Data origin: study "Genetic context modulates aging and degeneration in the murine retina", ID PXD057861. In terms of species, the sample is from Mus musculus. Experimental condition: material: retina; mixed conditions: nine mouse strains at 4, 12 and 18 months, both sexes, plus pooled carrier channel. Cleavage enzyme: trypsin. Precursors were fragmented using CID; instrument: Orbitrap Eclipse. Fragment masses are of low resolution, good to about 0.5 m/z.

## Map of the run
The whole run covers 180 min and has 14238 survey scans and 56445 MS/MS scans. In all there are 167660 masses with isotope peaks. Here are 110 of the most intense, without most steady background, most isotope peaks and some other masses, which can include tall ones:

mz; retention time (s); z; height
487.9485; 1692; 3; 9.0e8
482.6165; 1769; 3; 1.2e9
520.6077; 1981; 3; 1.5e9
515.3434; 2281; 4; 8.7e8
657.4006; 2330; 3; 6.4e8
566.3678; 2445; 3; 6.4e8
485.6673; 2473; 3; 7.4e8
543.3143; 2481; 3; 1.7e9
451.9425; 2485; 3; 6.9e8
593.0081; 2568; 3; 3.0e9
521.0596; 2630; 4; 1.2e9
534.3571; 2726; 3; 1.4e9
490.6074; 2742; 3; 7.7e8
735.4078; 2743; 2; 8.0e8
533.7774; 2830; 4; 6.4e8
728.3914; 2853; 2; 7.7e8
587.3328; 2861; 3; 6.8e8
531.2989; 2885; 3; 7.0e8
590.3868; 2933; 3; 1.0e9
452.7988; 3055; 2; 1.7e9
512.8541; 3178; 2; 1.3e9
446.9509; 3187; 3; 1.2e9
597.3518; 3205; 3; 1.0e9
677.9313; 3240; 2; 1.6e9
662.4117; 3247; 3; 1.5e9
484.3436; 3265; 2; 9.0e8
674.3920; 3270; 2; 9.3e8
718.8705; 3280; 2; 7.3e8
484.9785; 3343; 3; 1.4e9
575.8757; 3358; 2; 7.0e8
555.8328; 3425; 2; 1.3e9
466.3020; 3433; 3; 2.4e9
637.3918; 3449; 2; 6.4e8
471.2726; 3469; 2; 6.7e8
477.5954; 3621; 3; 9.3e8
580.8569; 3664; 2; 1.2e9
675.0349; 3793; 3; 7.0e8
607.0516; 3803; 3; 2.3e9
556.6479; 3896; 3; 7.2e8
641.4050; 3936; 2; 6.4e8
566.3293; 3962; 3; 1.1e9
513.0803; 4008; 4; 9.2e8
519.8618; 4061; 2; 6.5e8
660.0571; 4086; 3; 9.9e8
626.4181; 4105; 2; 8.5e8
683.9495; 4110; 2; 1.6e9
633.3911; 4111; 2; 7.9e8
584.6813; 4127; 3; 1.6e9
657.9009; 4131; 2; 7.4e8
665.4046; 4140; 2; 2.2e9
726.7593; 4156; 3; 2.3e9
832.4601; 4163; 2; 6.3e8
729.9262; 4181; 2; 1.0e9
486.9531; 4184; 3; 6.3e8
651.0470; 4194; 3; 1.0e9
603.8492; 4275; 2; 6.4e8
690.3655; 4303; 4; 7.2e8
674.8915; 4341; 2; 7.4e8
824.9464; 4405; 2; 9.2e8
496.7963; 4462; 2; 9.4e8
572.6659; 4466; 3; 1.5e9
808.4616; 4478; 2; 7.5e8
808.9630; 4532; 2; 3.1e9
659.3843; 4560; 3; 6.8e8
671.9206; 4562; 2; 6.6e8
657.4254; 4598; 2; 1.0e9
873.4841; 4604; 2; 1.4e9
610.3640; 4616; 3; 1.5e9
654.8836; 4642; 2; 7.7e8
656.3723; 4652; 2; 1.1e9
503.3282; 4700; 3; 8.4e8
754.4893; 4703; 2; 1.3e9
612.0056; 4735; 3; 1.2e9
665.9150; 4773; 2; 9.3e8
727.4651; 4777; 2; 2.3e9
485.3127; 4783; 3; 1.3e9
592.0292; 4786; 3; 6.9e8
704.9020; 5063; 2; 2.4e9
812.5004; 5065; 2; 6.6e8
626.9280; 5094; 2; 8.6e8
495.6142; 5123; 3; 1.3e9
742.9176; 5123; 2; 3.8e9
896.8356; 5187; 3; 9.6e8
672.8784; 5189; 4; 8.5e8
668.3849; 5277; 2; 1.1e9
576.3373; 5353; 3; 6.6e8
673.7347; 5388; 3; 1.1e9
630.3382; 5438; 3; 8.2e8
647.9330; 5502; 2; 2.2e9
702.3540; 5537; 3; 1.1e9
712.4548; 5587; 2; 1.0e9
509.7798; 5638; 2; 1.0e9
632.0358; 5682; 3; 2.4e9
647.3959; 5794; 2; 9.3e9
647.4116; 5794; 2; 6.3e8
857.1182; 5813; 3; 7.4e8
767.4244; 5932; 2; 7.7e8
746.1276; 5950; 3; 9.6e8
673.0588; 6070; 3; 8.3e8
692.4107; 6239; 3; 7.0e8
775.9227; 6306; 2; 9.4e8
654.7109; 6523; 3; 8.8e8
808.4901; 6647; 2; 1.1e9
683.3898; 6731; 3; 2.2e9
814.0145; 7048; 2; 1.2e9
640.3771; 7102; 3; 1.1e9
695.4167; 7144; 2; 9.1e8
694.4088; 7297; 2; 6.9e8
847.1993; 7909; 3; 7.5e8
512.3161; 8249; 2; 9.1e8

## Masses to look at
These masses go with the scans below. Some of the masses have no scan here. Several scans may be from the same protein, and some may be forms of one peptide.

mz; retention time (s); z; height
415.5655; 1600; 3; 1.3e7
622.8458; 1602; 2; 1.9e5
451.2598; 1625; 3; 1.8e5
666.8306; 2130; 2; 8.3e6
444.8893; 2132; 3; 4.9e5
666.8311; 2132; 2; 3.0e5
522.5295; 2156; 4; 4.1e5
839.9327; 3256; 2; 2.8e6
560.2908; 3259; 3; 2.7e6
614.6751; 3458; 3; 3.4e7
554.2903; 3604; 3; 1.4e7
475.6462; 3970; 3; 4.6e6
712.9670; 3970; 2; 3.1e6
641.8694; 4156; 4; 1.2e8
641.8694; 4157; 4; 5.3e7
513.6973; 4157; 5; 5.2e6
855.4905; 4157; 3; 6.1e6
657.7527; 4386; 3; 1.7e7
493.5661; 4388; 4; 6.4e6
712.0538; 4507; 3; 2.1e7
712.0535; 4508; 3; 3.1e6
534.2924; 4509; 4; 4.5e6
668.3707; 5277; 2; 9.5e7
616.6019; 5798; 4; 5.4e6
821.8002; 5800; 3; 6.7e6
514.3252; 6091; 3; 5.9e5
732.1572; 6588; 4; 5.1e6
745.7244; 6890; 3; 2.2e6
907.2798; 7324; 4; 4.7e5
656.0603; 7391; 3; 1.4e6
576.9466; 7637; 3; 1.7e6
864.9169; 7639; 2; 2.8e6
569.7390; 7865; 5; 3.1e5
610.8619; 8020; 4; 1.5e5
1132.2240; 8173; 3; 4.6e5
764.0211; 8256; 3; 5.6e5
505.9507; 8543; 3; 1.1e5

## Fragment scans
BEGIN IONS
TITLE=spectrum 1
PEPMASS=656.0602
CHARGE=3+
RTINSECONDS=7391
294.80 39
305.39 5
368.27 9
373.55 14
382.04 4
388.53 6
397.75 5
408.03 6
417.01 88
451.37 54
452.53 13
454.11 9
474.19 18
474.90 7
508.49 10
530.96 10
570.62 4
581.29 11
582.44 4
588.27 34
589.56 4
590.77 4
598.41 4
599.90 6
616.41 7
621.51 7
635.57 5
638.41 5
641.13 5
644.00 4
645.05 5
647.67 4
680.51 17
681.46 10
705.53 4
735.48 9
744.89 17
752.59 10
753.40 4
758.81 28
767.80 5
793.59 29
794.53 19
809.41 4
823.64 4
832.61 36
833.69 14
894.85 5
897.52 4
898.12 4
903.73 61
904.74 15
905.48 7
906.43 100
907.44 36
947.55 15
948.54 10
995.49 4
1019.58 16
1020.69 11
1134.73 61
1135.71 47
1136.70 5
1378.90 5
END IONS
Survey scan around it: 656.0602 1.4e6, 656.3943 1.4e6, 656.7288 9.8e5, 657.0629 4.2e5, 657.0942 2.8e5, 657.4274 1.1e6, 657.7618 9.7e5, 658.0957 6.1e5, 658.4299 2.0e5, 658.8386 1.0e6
Peak identities: 451.37 y1 +K(+304.21); 588.27 y2 +H; 294.80 y2 2+; 735.48 y3 +F; 368.27 y3 2+; 832.61 y4 +P; 417.01 y4 2+; 947.55 y5 +D; 474.19 y5 2+; 530.96 y6 2+ +I; 644.00 y8 2+ +IL; 581.29 b2 +(+304.21)-FE; 680.51 b3 +V; 793.59 b4 +I; 906.43 b5 +L; 454.11 b5 2+; 1019.58 b6 +I; 1134.73 b7 +D; 616.41 b8 2+ +P; 1378.90 b9 +F; 758.81 b10 2+ +H; 452.53 y1 M+1; 582.44 b2 M+1; 794.53 b4 M+1; 833.69 y4 M+1; 907.44 b5 M+1; 948.54 y5 M+1; 1020.69 b6 M+1; 1135.71 b7 M+1
Match: (+304.21)-FEVILIDPFHK(+304.21)
Assignment confidence: 0.99
Competing matches: none in contention
Source protein: Large ribosomal subunit protein eL15 (Rpl15, Q9CZM2)

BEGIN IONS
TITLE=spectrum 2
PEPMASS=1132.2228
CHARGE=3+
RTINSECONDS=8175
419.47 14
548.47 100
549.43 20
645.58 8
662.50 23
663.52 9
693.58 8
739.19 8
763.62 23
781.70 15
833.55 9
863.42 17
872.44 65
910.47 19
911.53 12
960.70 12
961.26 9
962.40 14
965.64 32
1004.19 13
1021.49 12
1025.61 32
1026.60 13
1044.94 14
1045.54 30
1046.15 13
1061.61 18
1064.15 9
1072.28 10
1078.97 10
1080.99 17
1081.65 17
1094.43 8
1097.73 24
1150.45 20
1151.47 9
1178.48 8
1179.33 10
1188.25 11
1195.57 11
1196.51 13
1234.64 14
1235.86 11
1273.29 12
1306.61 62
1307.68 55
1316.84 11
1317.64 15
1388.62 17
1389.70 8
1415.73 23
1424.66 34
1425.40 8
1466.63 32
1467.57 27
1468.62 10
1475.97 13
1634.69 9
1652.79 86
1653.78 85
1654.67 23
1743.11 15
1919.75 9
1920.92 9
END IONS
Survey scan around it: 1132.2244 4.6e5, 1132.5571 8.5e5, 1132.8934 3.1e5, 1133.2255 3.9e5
Peak identities: 548.47 y2 +PK(+304.21); 662.50 y3 +N; 763.62 y4 +T; 910.47 y5 +F; 1025.61 y6 +D; 1388.62 y9 +SYL; 1475.97 y10 +S; 1743.11 y13 +PGL; 872.44 y13 2+; 1044.94 y15 2+ +C(+57.02)W; 1094.43 y16 2+ +V; 1021.49 b7; 1150.45 b8 +E; 1306.61 b10 +GV; 1466.63 b11 +C(+57.02); 1652.79 b12 +W; 1919.75 b15 +PGL; 960.70 b15 2+; 1004.19 b16 2+ +S; 1316.84 b21 2+; 1634.69 b12-H2O; 549.43 y2 M+1; 663.52 y3 M+1; 911.53 y5 M+1; 1026.60 y6 M+1; 1151.47 b8 M+1; 1307.68 b10 M+1; 1389.70 y9 M+1; 1467.57 b11 M+1; 1653.78 b12 M+1; 1920.92 b15 M+1
Match: (+304.21)-NPEGGDFEGVC(+57.02)WPGLSSYLDFTNPK(+304.21)
Assignment confidence: 0.99
Competing matches: none in contention
Source protein: Neutral alpha-glucosidase C (Ganc, Q8BVW0)

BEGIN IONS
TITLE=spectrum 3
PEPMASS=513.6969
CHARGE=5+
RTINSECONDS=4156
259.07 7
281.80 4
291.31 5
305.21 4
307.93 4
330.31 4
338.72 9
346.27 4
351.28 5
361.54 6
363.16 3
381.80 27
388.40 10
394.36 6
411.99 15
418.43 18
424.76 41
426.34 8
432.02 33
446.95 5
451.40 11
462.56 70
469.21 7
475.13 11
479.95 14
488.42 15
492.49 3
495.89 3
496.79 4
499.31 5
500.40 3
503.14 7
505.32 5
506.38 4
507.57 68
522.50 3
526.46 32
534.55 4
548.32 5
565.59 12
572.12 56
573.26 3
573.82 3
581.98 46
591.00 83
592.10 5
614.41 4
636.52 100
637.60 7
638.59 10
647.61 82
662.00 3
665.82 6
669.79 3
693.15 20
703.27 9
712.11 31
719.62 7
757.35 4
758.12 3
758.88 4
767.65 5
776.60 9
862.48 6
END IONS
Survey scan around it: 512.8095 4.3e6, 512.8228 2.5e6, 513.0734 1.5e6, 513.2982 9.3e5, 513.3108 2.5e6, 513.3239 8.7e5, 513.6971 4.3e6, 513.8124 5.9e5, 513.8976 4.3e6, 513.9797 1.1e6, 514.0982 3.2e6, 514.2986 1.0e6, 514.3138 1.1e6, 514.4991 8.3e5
Peak identities: 451.40 y1 +K(+304.21); 522.50 y2 +A; 411.99 y4 2+ +YH; 462.56 y5 2+ +T; 526.46 y6 2+ +Q; 591.00 y7 2+ +E; 647.61 y8 2+ +L; 432.02 y8 3+; 712.11 y9 2+ +E; 475.13 y9 3+; 776.60 y10 2+ +E; 418.43 b1 +(+304.21)-L; 507.57 b3 2+ +YK(+304.21); 572.12 b4 2+ +E; 636.52 b5 2+ +E; 693.15 b6 2+ +L; 638.59 y8-H2O 2+
Match: (+304.21)-LYK(+304.21)EELEQTYHAK(+304.21)
Assignment confidence: 0.99
Competing matches: none in contention
Source protein: Lamin-B1 (Lmnb1, P14733)

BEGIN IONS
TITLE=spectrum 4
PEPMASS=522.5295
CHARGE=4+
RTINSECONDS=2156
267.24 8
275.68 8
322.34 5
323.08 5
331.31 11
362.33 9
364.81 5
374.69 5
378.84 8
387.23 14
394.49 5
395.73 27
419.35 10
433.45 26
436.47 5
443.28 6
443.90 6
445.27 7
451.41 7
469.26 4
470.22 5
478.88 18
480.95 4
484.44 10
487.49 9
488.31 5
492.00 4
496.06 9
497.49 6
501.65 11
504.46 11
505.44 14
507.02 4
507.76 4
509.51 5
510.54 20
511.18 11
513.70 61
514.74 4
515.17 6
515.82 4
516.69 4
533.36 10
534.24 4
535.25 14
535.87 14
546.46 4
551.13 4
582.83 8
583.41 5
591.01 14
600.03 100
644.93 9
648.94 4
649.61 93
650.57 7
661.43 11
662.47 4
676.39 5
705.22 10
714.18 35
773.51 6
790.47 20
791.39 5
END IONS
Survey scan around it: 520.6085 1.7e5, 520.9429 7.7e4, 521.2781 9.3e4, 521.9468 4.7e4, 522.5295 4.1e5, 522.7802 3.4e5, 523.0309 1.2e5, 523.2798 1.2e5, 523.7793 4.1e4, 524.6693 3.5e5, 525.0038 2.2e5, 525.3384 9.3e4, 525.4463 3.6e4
Peak identities: 451.41 y1 +K(+304.21); 478.88 y5 2+; 535.25 y6 2+ +I; 600.03 y7 2+ +E; 649.61 y8 2+ +V; 714.18 y9 2+ +E; 362.33 b1 +(+304.21)-G; 419.35 b2 +G; 533.36 b3 +N; 661.43 b4 +Q; 790.47 b5 +E; 591.01 y7-H2O 2+; 505.44 a3; 433.45 y8 3+ or y1-H2O; 534.24 b3 M+1; 662.47 b4 M+1; 791.39 b5 M+1
Match: (+304.21)-GGNQEVEIAHC(+57.02)HK(+304.21)
Assignment confidence: 0.99
Competing matches: none in contention
Source protein: cAMP-dependent protein kinase type II-alpha regulatory subunit (Prkar2a, P12367)

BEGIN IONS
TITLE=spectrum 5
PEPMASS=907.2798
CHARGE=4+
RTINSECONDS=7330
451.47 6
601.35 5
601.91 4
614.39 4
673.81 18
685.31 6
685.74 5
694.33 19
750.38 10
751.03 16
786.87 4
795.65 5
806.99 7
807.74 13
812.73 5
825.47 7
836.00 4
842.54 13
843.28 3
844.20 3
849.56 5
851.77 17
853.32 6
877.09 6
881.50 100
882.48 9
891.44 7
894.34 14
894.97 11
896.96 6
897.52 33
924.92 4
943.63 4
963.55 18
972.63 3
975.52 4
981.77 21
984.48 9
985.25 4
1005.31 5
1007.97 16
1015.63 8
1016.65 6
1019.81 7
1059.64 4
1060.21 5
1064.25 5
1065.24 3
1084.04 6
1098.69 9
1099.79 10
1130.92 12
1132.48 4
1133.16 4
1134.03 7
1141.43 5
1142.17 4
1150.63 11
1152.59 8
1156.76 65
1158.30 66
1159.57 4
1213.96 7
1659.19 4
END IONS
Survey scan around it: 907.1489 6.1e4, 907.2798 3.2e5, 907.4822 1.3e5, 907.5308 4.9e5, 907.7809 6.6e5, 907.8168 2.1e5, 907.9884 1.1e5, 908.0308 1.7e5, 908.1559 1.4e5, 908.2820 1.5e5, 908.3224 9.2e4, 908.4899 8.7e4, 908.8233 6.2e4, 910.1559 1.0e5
Peak identities: 451.47 y1 +K(+304.21); 614.39 y2 +Y; 685.31 y3 +A; 673.81 y6 2+ +K(+304.21)LD; 851.77 y9 2+ +IQD; 1007.97 y12 2+ +AQL; 1064.25 y13 2+ +L; 601.35 b5 2+; 694.33 b7 2+ +NA; 750.38 b8 2+ +L; 806.99 b9 2+ +L; 842.54 b10 2+ +A; 1019.81 b13 2+ +QLI; 1141.43 b15 2+ +QD; 897.52 b11-H2O 2+
Match: (+304.21)-GEYK(+304.21)DNALLAQLIQDK(+304.21)LDAYK(+304.21)
Assignment confidence: 0.99
Competing matches: none in contention
Source protein: Syntaxin-binding protein 1 (Stxbp1, O08599)

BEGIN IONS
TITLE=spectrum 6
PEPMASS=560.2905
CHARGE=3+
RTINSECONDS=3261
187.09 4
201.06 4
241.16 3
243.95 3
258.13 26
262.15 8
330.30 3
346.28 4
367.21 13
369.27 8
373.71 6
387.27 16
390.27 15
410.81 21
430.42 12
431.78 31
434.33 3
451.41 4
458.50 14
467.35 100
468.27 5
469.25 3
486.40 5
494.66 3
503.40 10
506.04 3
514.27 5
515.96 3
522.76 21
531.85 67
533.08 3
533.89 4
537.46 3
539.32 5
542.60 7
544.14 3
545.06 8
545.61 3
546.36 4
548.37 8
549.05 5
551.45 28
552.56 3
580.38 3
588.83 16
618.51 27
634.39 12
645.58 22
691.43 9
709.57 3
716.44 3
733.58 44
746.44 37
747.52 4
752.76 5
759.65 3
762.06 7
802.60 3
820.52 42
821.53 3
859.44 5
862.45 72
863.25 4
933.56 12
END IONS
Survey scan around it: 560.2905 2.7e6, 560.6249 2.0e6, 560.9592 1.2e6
Peak identities: 262.15 y2 +SR; 390.27 y3 +Q; 503.40 y4 +I; 618.51 y5 +D; 746.44 y6 +Q; 373.71 y6 2+; 859.44 y7 +L; 430.42 y7 2+; 434.33 b1 +(+304.21)-E; 691.43 b3 +EQ; 820.52 b4 +E; 410.81 b4 2+; 933.56 b5 +L; 467.35 b5 2+; 588.83 b7 2+ +QD; 645.58 b8 2+ +I; 709.57 b9 2+ +Q; 458.50 b5-H2O 2+; 747.52 y6 M+1; 821.53 b4 M+1
Match: (+304.21)-EEQELQDIQSR
Assignment confidence: 0.99
Competing matches: none in contention
Source protein: Neuronal membrane glycoprotein M6-b (Gpm6b, P35803)

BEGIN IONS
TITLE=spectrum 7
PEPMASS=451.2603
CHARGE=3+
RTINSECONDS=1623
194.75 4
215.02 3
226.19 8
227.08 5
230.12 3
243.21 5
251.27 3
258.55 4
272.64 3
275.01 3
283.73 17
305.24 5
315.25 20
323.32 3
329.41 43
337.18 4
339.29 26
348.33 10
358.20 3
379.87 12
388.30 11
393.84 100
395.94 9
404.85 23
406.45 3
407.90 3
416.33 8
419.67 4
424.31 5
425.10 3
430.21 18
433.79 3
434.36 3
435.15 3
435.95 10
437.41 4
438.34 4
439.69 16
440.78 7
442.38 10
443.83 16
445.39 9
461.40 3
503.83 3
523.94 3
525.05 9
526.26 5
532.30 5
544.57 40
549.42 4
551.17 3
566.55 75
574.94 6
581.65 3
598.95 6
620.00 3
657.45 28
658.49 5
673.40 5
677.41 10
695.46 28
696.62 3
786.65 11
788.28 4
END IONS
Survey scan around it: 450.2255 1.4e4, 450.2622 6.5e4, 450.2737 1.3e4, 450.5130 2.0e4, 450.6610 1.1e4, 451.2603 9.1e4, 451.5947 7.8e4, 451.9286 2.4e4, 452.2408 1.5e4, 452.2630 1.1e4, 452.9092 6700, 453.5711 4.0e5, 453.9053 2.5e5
Peak identities: 566.55 y2 +DK(+304.21); 283.73 y2 2+; 695.46 y3 +E; 348.33 y3 2+; 404.85 y4 2+ +I; 620.00 y8 2+; 251.27 b2 +IH; 388.30 b3 +H; 445.39 b4 +G; 544.57 b5 +V; 657.45 b6 +I; 329.41 b6 2+; 786.65 b7 +E; 393.84 b7 2+; 395.94 y4-H2O 2+; 442.38 b8-H2O 2+; 658.49 b6 M+1; 696.62 y3 M+1
Match: IHHGVIEDK(+304.21)
Assignment confidence: 0.99
Competing matches: none in contention
Source protein: Interphotoreceptor matrix proteoglycan 1 (Impg1, Q8R1W8)

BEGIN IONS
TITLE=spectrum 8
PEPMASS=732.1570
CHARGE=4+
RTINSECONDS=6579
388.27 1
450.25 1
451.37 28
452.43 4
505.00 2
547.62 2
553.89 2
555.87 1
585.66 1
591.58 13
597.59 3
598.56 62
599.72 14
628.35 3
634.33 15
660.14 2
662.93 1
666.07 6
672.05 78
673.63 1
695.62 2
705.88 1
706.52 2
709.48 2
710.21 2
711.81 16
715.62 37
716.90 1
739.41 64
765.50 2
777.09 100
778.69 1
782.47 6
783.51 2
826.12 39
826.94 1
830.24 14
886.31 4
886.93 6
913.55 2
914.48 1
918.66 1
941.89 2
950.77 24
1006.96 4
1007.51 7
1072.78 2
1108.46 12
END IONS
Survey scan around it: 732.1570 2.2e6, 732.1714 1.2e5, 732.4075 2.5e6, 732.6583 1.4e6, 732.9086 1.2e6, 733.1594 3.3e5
Peak identities: 451.37 y1 +K(+304.21); 598.56 y2 +F; 711.81 y3 +I; 782.47 y4 +A; 830.24 b10 2+; 886.93 b11 2+ +I; 950.77 b12 2+ +Q; 1007.51 b13 2+ +L; 1072.78 b14 2+ +M; 1108.46 b15 2+ +A; 634.33 y8 2+ or b12 3+; 452.43 y1 M+1; 599.72 y2 M+1; 783.51 y4 M+1
Match: (+304.21)-K(+304.21)EEDGSSSTEIQLMAIFK(+304.21)
Assignment confidence: 0.99
Competing matches: none in contention
Source protein: Interphotoreceptor matrix proteoglycan 1 (Impg1, Q8R1W8)

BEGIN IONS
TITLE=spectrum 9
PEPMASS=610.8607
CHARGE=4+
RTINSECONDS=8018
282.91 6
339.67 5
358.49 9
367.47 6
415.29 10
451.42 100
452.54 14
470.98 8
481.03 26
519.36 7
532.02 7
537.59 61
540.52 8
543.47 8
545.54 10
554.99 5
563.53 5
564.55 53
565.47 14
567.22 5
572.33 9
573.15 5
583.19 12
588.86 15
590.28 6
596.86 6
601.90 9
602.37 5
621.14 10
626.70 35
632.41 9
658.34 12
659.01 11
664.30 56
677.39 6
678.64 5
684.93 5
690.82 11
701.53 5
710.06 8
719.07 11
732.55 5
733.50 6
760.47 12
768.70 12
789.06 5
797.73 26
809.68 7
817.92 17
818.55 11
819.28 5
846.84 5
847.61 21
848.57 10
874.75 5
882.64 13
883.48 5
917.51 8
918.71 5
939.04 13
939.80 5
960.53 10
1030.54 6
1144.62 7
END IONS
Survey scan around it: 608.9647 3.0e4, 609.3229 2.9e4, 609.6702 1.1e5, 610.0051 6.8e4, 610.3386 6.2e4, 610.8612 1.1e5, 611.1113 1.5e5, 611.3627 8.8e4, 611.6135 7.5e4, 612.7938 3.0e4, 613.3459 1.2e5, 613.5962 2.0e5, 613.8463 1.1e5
Peak identities: 451.42 y1 +K(+304.21); 564.55 y2 +I; 282.91 y2 2+; 677.39 y3 +I; 797.73 y11 2+; 519.36 b2 +(+304.21)-VD; 632.41 b3 +L; 733.50 b4 +T; 847.61 b5 +N; 537.59 b7 2+ +PE; 719.07 b10 2+ +YTV; 768.70 b11 2+ +V; 817.92 b12 2+ +V; 882.64 b13 2+ +E; 939.04 b14 2+ +I; 710.06 b10-H2O 2+; 452.54 y1 M+1; 565.47 y2 M+1; 848.57 b5 M+1
Match: (+304.21)-VDLTNPEYTVVVEIIK(+304.21)
Assignment confidence: 0.90
Competing matches: none in contention
Source protein: THUMP domain-containing protein 1 (Thumpd1, Q99J36)

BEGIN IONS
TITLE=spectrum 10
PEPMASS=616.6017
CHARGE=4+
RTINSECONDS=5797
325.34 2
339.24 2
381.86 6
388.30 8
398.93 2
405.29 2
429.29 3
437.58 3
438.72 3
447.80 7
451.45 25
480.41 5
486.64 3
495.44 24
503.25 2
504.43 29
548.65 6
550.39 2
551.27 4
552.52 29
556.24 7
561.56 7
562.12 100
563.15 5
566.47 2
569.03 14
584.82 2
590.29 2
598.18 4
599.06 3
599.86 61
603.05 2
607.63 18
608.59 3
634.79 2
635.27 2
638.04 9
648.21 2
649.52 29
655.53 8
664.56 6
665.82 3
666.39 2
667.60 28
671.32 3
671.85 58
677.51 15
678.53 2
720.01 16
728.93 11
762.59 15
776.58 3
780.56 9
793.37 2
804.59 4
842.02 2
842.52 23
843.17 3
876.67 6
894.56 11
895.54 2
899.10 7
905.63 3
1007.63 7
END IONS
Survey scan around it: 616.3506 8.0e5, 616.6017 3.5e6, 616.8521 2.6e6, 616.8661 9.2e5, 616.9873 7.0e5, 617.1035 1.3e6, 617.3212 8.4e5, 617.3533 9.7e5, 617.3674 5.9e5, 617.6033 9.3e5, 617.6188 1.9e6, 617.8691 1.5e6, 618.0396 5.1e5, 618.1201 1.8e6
Peak identities: 451.45 y1 +K(+304.21); 552.52 y2 +T; 667.60 y3 +D; 780.56 y4 +L; 664.56 y6 2+ +DK(+304.21); 728.93 y7 2+ +E; 894.56 b5; 1007.63 b6 +I; 504.43 b6 2+; 569.03 b7 2+ +E; 842.52 b9 2+ +DK(+304.21); 899.10 b10 2+ +L; 649.52 y3-H2O; 762.59 y4-H2O; 655.53 y6-H2O 2+; 720.01 y7-H2O 2+; 495.44 b6-H2O 2+; 895.54 b5 M+1
Match: (+304.21)-IMEDTIEDK(+304.21)LDTK(+304.21)
Assignment confidence: 0.99
Competing matches: none in contention
Source protein: Syntaxin-binding protein 1 (Stxbp1, O08599)

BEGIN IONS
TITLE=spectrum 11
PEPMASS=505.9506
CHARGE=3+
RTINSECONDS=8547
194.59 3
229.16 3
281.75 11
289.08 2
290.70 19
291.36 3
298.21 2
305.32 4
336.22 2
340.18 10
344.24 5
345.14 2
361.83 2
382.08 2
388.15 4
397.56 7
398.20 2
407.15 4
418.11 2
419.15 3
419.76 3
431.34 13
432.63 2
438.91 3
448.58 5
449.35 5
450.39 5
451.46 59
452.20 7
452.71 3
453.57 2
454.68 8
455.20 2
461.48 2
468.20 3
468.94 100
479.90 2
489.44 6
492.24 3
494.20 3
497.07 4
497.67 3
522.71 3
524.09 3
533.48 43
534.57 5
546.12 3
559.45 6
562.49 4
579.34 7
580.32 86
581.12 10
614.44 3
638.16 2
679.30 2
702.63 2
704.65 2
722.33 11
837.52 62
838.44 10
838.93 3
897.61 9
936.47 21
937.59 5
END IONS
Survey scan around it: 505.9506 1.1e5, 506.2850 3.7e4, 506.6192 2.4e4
Peak identities: 451.46 y1 +K(+304.21); 580.32 y2 +E; 290.70 y2 2+; 340.18 y3 2+ +V; 449.35 b2 +(+304.21)-SG; 722.33 b4 +C(+57.02)L; 837.52 b5 +D; 936.47 b6 +V; 468.94 b6 2+; 533.48 b7 2+ +E; 431.34 b2-H2O; 838.44 b5 M+1; 937.59 b6 M+1
Match: (+304.21)-SGC(+57.02)LDVEK(+304.21)
Assignment confidence: 0.99
Competing matches: none in contention
Source protein: Protein strawberry notch homolog 2 (Sbno2, Q7TNB8)

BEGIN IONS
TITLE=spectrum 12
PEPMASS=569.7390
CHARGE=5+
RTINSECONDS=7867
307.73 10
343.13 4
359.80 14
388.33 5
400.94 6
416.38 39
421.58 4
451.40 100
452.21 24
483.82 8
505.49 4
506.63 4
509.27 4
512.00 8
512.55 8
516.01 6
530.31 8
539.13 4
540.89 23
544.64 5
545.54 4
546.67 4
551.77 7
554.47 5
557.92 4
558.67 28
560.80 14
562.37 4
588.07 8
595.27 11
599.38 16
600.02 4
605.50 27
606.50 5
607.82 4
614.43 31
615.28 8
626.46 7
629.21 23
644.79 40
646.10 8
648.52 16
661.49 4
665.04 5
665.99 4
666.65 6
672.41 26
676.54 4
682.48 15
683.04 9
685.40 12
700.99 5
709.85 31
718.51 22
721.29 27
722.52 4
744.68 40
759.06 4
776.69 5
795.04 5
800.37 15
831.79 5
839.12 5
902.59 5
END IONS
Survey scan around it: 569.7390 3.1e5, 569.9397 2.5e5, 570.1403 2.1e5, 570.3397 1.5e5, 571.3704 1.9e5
Compared with scan 5, this peptide measures about 781.43 Da lighter. The peaks in common include that scan's y1, y2 and y3. Shifted by that mass, divided by the ion's charge: that scan's b9 2+ to 416.38 (b5 2+ here), b13 2+ to 629.21 (b9 2+ here).
Peak identities: 451.40 y1 +K(+304.21); 614.43 y2 +Y; 307.73 y2 2+; 685.40 y3 +A; 800.37 y4 +D; 795.04 y8 2+; 648.52 y11 3+ +QLI; 672.41 y12 3+ +A; 709.85 y13 3+ +L; 605.50 b3 +(+304.21)-DNA; 718.51 b4 +L; 416.38 b5 2+ +L; 902.59 b6 +A; 629.21 b9 2+ +QLI; 452.21 y1 M+1; 606.50 b3 M+1; 615.28 y2 M+1
Match: (+304.21)-DNALLAQLIQDK(+304.21)LDAYK(+304.21)
Assignment confidence: 0.99
Competing matches: none in contention
Source protein: Syntaxin-binding protein 1 (Stxbp1, O08599)

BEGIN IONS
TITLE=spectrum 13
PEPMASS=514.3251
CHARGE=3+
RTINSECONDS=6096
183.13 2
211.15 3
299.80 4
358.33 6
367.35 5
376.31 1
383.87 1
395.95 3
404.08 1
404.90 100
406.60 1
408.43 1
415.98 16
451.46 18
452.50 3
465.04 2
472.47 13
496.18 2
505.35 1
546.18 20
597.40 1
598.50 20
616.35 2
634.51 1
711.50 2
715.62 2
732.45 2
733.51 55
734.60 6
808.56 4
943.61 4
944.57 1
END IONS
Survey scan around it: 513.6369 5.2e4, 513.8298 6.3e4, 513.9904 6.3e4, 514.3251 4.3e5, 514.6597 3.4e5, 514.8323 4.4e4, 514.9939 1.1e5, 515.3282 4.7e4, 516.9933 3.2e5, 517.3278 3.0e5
Peak identities: 451.46 y1 +K(+304.21); 598.50 y2 +F; 299.80 y2 2+; 711.50 y3 +L; 808.56 y4 +P; 404.90 y4 2+; 733.51 b4; 367.35 b4 2+; 415.98 b5 2+ +P; 943.61 b6 +L; 472.47 b6 2+; 546.18 b7 2+ +F; 395.95 y4-H2O 2+; 358.33 b4-H2O 2+; 452.50 y1 M+1; 734.60 b4 M+1; 944.57 b6 M+1
Match: (+304.21)-IESVPLFK(+304.21)
Assignment confidence: 0.99
Competing matches: none in contention
Source protein: cAMP-dependent protein kinase type II-alpha regulatory subunit (Prkar2a, P12367)

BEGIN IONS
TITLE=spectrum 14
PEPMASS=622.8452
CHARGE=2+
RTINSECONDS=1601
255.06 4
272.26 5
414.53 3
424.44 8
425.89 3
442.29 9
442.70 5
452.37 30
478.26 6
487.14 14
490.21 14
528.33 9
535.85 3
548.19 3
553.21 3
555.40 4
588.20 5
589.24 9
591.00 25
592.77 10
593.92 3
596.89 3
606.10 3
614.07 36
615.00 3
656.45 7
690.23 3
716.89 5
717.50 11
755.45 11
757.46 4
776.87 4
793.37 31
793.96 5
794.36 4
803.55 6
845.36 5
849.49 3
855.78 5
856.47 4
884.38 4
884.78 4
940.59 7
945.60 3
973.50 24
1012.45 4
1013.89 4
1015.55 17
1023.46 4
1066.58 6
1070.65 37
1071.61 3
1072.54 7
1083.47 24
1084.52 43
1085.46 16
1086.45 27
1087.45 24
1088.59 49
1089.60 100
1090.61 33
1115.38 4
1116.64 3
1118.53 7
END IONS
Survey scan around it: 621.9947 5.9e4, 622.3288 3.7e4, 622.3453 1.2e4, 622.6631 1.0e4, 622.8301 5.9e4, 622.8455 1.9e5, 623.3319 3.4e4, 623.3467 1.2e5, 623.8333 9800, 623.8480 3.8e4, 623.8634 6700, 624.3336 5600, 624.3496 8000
Peak identities: 272.26 y2 +PR; 528.33 y5 +QGA; 656.45 y6 +Q; 793.37 y7 +H; 452.37 b1 +(+304.21)-F; 589.24 b2 +H; 717.50 b3 +Q; 845.36 b4 +Q; 973.50 b6 +GA; 1070.65 b7 +P; 884.38 b5-H2O; 424.44 a1; 945.60 a6; 614.07 precursor-H2O 2+; 1071.61 b7 M+1
Match: (+304.21)-FHQQGAPR
Assignment confidence: 0.99
Competing matches: none in contention
Source protein: Lamin-B1 (Lmnb1, P14733)

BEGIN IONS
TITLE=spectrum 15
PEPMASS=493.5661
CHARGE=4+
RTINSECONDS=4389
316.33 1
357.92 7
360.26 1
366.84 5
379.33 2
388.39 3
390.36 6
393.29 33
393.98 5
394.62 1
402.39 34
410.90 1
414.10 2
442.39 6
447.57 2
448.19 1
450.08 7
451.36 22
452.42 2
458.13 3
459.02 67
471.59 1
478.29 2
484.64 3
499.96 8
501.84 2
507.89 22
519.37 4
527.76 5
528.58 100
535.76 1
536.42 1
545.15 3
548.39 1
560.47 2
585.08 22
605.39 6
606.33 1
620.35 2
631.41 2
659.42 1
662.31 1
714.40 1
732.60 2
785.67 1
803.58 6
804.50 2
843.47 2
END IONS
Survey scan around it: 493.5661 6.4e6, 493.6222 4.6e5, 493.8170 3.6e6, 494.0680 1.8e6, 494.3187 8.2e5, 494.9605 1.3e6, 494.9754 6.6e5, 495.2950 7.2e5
Peak identities: 451.36 y1 +K(+304.21); 499.96 y3 2+ +DK(+304.21); 528.58 y4 2+ +G; 585.08 y5 2+ +L; 631.41 b4; 366.84 b5 2+ +T; 803.58 b6 +A; 402.39 b6 2+; 459.02 b7 2+ +L; 393.29 b6-H2O 2+; 452.42 y1 M+1; 804.50 b6 M+1
Match: (+304.21)-AALATALGDK(+304.21)K(+304.21)
Assignment confidence: 0.99
Competing matches: none in contention
Source protein: Lamin-B1 (Lmnb1, P14733)

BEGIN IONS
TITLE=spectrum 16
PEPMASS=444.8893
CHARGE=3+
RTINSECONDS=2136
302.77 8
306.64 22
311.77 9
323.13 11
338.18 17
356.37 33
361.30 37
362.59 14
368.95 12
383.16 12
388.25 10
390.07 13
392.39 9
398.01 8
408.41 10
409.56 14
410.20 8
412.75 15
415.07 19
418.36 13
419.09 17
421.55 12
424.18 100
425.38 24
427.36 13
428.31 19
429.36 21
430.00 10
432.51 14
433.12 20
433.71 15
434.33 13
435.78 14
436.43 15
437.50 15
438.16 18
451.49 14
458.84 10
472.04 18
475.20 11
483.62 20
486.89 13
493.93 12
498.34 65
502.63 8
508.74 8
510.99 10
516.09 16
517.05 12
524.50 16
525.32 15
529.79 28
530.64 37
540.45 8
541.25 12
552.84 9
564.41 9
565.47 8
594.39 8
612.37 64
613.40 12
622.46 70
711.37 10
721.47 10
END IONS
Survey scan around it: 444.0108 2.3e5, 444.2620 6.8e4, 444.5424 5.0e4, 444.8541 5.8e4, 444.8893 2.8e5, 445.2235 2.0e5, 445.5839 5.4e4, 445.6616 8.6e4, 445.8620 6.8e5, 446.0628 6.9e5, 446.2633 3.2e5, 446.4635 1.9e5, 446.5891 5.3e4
Peak identities: 338.18 y2 +YR; 498.34 y3 +C(+57.02); 612.37 y4 +N; 711.37 y5 +V; 356.37 y5 2+; 622.46 b3 +(+304.21)-TSE; 721.47 b4 +V; 361.30 b4 2+; 418.36 b5 2+ +N; 594.39 a3; 613.40 y4 M+1
Match: (+304.21)-TSEVNC(+57.02)YR
Assignment confidence: 0.90
Competing matches: none in contention
Source protein: CCHC-type zinc finger nucleic acid binding protein (Cnbp, P53996)

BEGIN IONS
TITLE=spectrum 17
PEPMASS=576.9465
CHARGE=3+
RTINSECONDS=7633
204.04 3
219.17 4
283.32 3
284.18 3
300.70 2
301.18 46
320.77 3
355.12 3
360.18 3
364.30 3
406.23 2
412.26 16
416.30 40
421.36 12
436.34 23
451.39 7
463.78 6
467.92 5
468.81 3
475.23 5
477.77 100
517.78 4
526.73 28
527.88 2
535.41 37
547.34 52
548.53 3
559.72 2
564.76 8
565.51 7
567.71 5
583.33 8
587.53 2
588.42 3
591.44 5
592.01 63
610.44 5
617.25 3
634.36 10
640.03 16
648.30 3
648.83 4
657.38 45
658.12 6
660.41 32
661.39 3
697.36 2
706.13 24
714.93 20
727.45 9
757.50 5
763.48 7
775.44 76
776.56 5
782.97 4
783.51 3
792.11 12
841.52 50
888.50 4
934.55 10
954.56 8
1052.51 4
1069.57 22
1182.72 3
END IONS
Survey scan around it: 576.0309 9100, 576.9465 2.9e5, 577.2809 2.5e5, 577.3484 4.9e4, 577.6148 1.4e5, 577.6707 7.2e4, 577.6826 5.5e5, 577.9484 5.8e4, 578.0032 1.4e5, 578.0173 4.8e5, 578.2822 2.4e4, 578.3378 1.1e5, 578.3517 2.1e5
Peak identities: 301.18 y3 +PGQ; 416.30 y4 +D; 547.34 y5 +M; 660.41 y6 +L; 775.44 y7 +D; 888.50 y8 +L; 436.34 b1 +(+304.21)-M; 583.33 b2 +F; 727.45 b4 +GS; 841.52 b5 +N; 421.36 b5 2+; 954.56 b6 +L; 477.77 b6 2+; 1069.57 b7 +D; 535.41 b7 2+; 1182.72 b8 +L; 592.01 b8 2+; 657.38 b9 2+ +M; 714.93 b10 2+ +D; 763.48 b11 2+ +P; 792.11 b12 2+ +G; 706.13 b10-H2O 2+; 782.97 b12-H2O 2+; 548.53 y5 M+1; 661.39 y6 M+1; 776.56 y7 M+1
Match: (+304.21)-MFGSNLDLMDPGQ
Assignment confidence: 0.99
Competing matches: none in contention
Source protein: cAMP-dependent protein kinase type II-alpha regulatory subunit (Prkar2a, P12367)

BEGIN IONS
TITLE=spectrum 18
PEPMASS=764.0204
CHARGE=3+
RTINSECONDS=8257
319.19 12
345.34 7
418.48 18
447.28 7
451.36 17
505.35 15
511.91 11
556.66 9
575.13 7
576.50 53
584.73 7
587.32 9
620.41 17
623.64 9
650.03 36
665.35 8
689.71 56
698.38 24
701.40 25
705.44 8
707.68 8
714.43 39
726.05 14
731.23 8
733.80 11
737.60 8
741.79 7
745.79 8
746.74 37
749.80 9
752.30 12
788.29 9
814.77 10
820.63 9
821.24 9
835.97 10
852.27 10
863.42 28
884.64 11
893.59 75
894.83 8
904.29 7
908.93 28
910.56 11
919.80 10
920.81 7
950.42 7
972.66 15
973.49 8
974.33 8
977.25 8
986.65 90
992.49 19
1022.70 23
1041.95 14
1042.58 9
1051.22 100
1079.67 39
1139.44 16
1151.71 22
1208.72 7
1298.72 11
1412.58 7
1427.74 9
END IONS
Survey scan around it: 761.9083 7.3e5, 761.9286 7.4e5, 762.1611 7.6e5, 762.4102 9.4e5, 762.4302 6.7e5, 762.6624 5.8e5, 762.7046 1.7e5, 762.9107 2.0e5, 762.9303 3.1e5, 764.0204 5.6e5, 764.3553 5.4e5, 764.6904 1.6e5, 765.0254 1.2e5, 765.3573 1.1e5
Peak identities: 319.19 y3 +EGN; 620.41 y5 +DW; 863.42 y7 +DQ; 992.49 y8 +E; 1139.44 y9 +F; 418.48 b1 +(+304.21)-L; 689.71 b4 +SAI; 345.34 b4 2+; 746.74 b5 +G; 1022.70 b7 +FE; 1151.71 b8 +E; 1298.72 b9 +F; 650.03 b9 2+; 1427.74 b10 +E; 714.43 b10 2+; 835.97 b12 2+ +DQ; 986.65 b14 2+ +DW; 1051.22 b15 2+ +E; 1079.67 b16 2+ +G; 731.23 y6-NH3; 705.44 b10-H2O 2+; 505.35 y4 or b2; 576.50 b3 or b8 2+; 884.64 b13-H2O 2+ or y15-H2O 2+; 893.59 b6 or b13 2+
Match: (+304.21)-LSAIGFEEFEDQDWEGN
Assignment confidence: 0.99
Competing matches: none in contention
Source protein: Interphotoreceptor matrix proteoglycan 1 (Impg1, Q8R1W8)

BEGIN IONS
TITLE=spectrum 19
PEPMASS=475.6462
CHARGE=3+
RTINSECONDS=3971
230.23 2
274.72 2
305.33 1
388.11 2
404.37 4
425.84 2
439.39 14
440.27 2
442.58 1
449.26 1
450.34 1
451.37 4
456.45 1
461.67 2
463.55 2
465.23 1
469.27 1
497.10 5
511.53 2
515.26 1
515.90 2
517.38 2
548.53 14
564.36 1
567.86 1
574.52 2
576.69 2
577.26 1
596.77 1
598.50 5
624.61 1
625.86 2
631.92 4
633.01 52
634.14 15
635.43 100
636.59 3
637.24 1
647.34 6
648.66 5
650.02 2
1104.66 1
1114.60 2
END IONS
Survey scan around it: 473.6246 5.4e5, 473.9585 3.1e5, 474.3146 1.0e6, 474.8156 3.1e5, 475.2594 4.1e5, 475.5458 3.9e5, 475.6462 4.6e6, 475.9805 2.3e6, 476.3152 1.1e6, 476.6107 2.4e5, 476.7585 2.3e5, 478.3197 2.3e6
Peak identities: 451.37 y1 +K(+304.21); 548.53 y2 +P; 404.37 b1 +(+304.21)-V; 574.52 b3 +LG; 439.39 b5 2+ +FR
Match: (+304.21)-VLGFRPK(+304.21)
Assignment confidence: 0.90
Competing matches: none in contention
Source protein: Interphotoreceptor matrix proteoglycan 1 (Impg1, Q8R1W8)

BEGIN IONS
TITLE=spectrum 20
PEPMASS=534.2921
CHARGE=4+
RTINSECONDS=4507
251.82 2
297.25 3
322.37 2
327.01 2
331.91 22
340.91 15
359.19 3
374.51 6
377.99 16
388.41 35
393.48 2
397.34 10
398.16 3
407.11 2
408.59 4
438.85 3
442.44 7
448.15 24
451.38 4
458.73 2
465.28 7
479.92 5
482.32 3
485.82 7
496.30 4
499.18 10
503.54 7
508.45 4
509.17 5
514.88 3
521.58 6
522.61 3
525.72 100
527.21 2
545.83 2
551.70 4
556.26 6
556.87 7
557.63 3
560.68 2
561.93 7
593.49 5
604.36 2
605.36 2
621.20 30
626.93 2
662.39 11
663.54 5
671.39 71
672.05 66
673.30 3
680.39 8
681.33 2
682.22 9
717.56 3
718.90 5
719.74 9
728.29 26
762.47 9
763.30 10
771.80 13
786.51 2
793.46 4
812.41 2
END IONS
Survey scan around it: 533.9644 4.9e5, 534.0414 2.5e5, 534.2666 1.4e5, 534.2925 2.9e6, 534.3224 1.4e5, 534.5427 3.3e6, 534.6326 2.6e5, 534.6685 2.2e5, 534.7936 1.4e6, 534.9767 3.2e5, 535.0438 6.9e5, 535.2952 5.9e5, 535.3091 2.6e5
Peak identities: 451.38 y1 +K(+304.21); 377.99 y3 2+ +FR; 621.20 y7 2+; 671.39 y8 2+ +T; 728.29 y9 2+ +L; 771.80 y10 2+ +S; 465.28 b1 +(+304.21)-C(+57.02); 680.39 b3 +QS; 340.91 b3 2+; 793.46 b4 +L; 397.34 b4 2+; 762.47 y10-H2O 2+; 662.39 b3-H2O or y8-H2O 2+; 681.33 b3 M+1
Match: (+304.21)-C(+57.02)QSLTEDLEFRK(+304.21)
Assignment confidence: 0.99
Competing matches: none in contention
Source protein: Lamin-B1 (Lmnb1, P14733)

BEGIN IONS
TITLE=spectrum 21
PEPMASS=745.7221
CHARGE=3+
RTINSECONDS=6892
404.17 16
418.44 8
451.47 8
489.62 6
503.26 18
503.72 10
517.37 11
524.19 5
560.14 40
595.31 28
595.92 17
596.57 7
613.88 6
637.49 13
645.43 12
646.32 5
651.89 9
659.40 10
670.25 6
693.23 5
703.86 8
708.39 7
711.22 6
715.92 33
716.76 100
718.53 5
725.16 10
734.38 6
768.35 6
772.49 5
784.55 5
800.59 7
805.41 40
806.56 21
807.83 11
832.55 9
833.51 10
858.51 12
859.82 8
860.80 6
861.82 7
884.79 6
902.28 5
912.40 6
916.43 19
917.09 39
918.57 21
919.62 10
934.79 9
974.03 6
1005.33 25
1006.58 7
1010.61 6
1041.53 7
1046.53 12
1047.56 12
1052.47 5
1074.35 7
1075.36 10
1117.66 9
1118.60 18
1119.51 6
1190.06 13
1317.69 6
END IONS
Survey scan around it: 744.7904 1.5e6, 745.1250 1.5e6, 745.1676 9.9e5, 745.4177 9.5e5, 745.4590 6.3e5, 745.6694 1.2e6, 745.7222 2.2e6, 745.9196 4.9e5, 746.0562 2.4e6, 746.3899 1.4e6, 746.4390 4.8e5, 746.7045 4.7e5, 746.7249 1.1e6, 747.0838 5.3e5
Peak identities: 404.17 y3 +NDR; 517.37 y4 +L; 645.43 y5 +Q; 805.41 y6 +C(+57.02); 918.57 y7 +L; 1046.53 y8 +Q; 1117.66 y9 +A; 832.55 y14 2+; 418.44 b1 +(+304.21)-I; 858.51 b6; 1118.60 b8 +FL; 560.14 b8 2+; 595.31 b9 2+ +A; 1317.69 b10 +Q; 659.40 b10 2+; 715.92 b11 2+ +L; 916.43 b14 2+ +C(+57.02)QL; 784.55 b5-NH3; 646.32 y5 M+1; 806.56 y6 M+1; 919.62 y7 M+1; 1119.51 b8 M+1
Match: (+304.21)-IGPNDGFLAQLC(+57.02)QLNDR
Assignment confidence: 0.99
Competing matches: none in contention
Source protein: Dual specificity protein phosphatase 3 (Dusp3, Q9D7X3)

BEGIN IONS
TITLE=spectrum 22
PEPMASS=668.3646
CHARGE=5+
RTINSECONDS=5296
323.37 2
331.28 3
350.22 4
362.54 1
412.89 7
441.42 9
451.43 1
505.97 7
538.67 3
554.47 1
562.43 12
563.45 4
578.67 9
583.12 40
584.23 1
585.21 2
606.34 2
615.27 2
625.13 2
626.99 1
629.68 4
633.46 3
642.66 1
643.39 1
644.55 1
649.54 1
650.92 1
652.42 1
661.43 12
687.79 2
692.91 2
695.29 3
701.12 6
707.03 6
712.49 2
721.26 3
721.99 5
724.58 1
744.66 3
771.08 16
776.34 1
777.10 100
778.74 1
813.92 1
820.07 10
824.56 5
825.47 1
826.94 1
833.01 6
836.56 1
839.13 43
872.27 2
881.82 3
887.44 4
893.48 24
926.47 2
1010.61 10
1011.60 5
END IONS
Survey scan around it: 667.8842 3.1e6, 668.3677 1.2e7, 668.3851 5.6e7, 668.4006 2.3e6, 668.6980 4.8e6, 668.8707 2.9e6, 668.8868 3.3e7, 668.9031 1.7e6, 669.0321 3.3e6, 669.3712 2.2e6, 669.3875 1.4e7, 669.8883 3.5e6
Peak identities: no assignments
Match: none found

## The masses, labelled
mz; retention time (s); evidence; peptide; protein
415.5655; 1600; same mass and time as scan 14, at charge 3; (+304.21)-FHQQGAPR; Lmnb1
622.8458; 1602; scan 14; (+304.21)-FHQQGAPR; Lmnb1
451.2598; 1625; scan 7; IHHGVIEDK(+304.21); Impg1
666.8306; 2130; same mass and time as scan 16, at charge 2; (+304.21)-TSEVNC(+57.02)YR; Cnbp
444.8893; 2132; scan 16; (+304.21)-TSEVNC(+57.02)YR; Cnbp
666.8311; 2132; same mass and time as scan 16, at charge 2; (+304.21)-TSEVNC(+57.02)YR; Cnbp
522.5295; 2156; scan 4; (+304.21)-GGNQEVEIAHC(+57.02)HK(+304.21); Prkar2a
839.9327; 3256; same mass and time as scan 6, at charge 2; (+304.21)-EEQELQDIQSR; Gpm6b
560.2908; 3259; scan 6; (+304.21)-EEQELQDIQSR; Gpm6b
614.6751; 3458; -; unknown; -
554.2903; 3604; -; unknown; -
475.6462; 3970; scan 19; (+304.21)-VLGFRPK(+304.21); Impg1
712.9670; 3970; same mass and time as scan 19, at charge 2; (+304.21)-VLGFRPK(+304.21); Impg1
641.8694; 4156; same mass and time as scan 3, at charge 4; (+304.21)-LYK(+304.21)EELEQTYHAK(+304.21); Lmnb1
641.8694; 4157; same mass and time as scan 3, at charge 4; (+304.21)-LYK(+304.21)EELEQTYHAK(+304.21); Lmnb1
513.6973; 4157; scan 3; (+304.21)-LYK(+304.21)EELEQTYHAK(+304.21); Lmnb1
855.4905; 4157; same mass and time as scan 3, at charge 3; (+304.21)-LYK(+304.21)EELEQTYHAK(+304.21); Lmnb1
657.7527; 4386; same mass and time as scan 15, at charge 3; (+304.21)-AALATALGDK(+304.21)K(+304.21); Lmnb1
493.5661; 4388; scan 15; (+304.21)-AALATALGDK(+304.21)K(+304.21); Lmnb1
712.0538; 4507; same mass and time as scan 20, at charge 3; (+304.21)-C(+57.02)QSLTEDLEFRK(+304.21); Lmnb1
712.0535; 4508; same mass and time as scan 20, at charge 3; (+304.21)-C(+57.02)QSLTEDLEFRK(+304.21); Lmnb1
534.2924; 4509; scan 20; (+304.21)-C(+57.02)QSLTEDLEFRK(+304.21); Lmnb1
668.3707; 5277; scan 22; unknown; -
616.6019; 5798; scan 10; (+304.21)-IMEDTIEDK(+304.21)LDTK(+304.21); Stxbp1
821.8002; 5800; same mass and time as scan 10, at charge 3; (+304.21)-IMEDTIEDK(+304.21)LDTK(+304.21); Stxbp1
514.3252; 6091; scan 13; (+304.21)-IESVPLFK(+304.21); Prkar2a
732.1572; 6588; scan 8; (+304.21)-K(+304.21)EEDGSSSTEIQLMAIFK(+304.21); Impg1
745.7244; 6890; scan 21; (+304.21)-IGPNDGFLAQLC(+57.02)QLNDR; Dusp3
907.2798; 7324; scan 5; (+304.21)-GEYK(+304.21)DNALLAQLIQDK(+304.21)LDAYK(+304.21); Stxbp1
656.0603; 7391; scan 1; (+304.21)-FEVILIDPFHK(+304.21); Rpl15
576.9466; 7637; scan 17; (+304.21)-MFGSNLDLMDPGQ; Prkar2a
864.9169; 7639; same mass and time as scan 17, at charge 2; (+304.21)-MFGSNLDLMDPGQ; Prkar2a
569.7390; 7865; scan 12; (+304.21)-DNALLAQLIQDK(+304.21)LDAYK(+304.21); Stxbp1
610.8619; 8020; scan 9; (+304.21)-VDLTNPEYTVVVEIIK(+304.21); Thumpd1
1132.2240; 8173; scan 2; (+304.21)-NPEGGDFEGVC(+57.02)WPGLSSYLDFTNPK(+304.21); Ganc
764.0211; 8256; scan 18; (+304.21)-LSAIGFEEFEDQDWEGN; Impg1
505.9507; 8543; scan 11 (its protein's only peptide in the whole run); (+304.21)-SGC(+57.02)LDVEK(+304.21); Sbno2 (rests on one peptide)

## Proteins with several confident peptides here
- Scans 3, 14, 15 and 20: 4 peptides of Lamin-B1 (Lmnb1, P14733). These scans cover residues 148-158, 199-210, 260-272 and 572-579 of its 588 residues.
- Scans 4, 13 and 17: 3 peptides of cAMP-dependent protein kinase type II-alpha regulatory subunit (Prkar2a, P12367). These scans cover residues 253-260, 317-329 and 389-401 of its 401 residues.
- Scans 5, 10 and 12: 3 peptides of Syntaxin-binding protein 1 (Stxbp1, O08599). These scans cover residues 193-213 and 485-497 of its 594 residues.
- Scans 7, 8, 18 and 19: 4 peptides of Interphotoreceptor matrix proteoglycan 1 (Impg1, Q8R1W8). These scans cover residues 288-312, 338-346 and 782-798 of its 798 residues.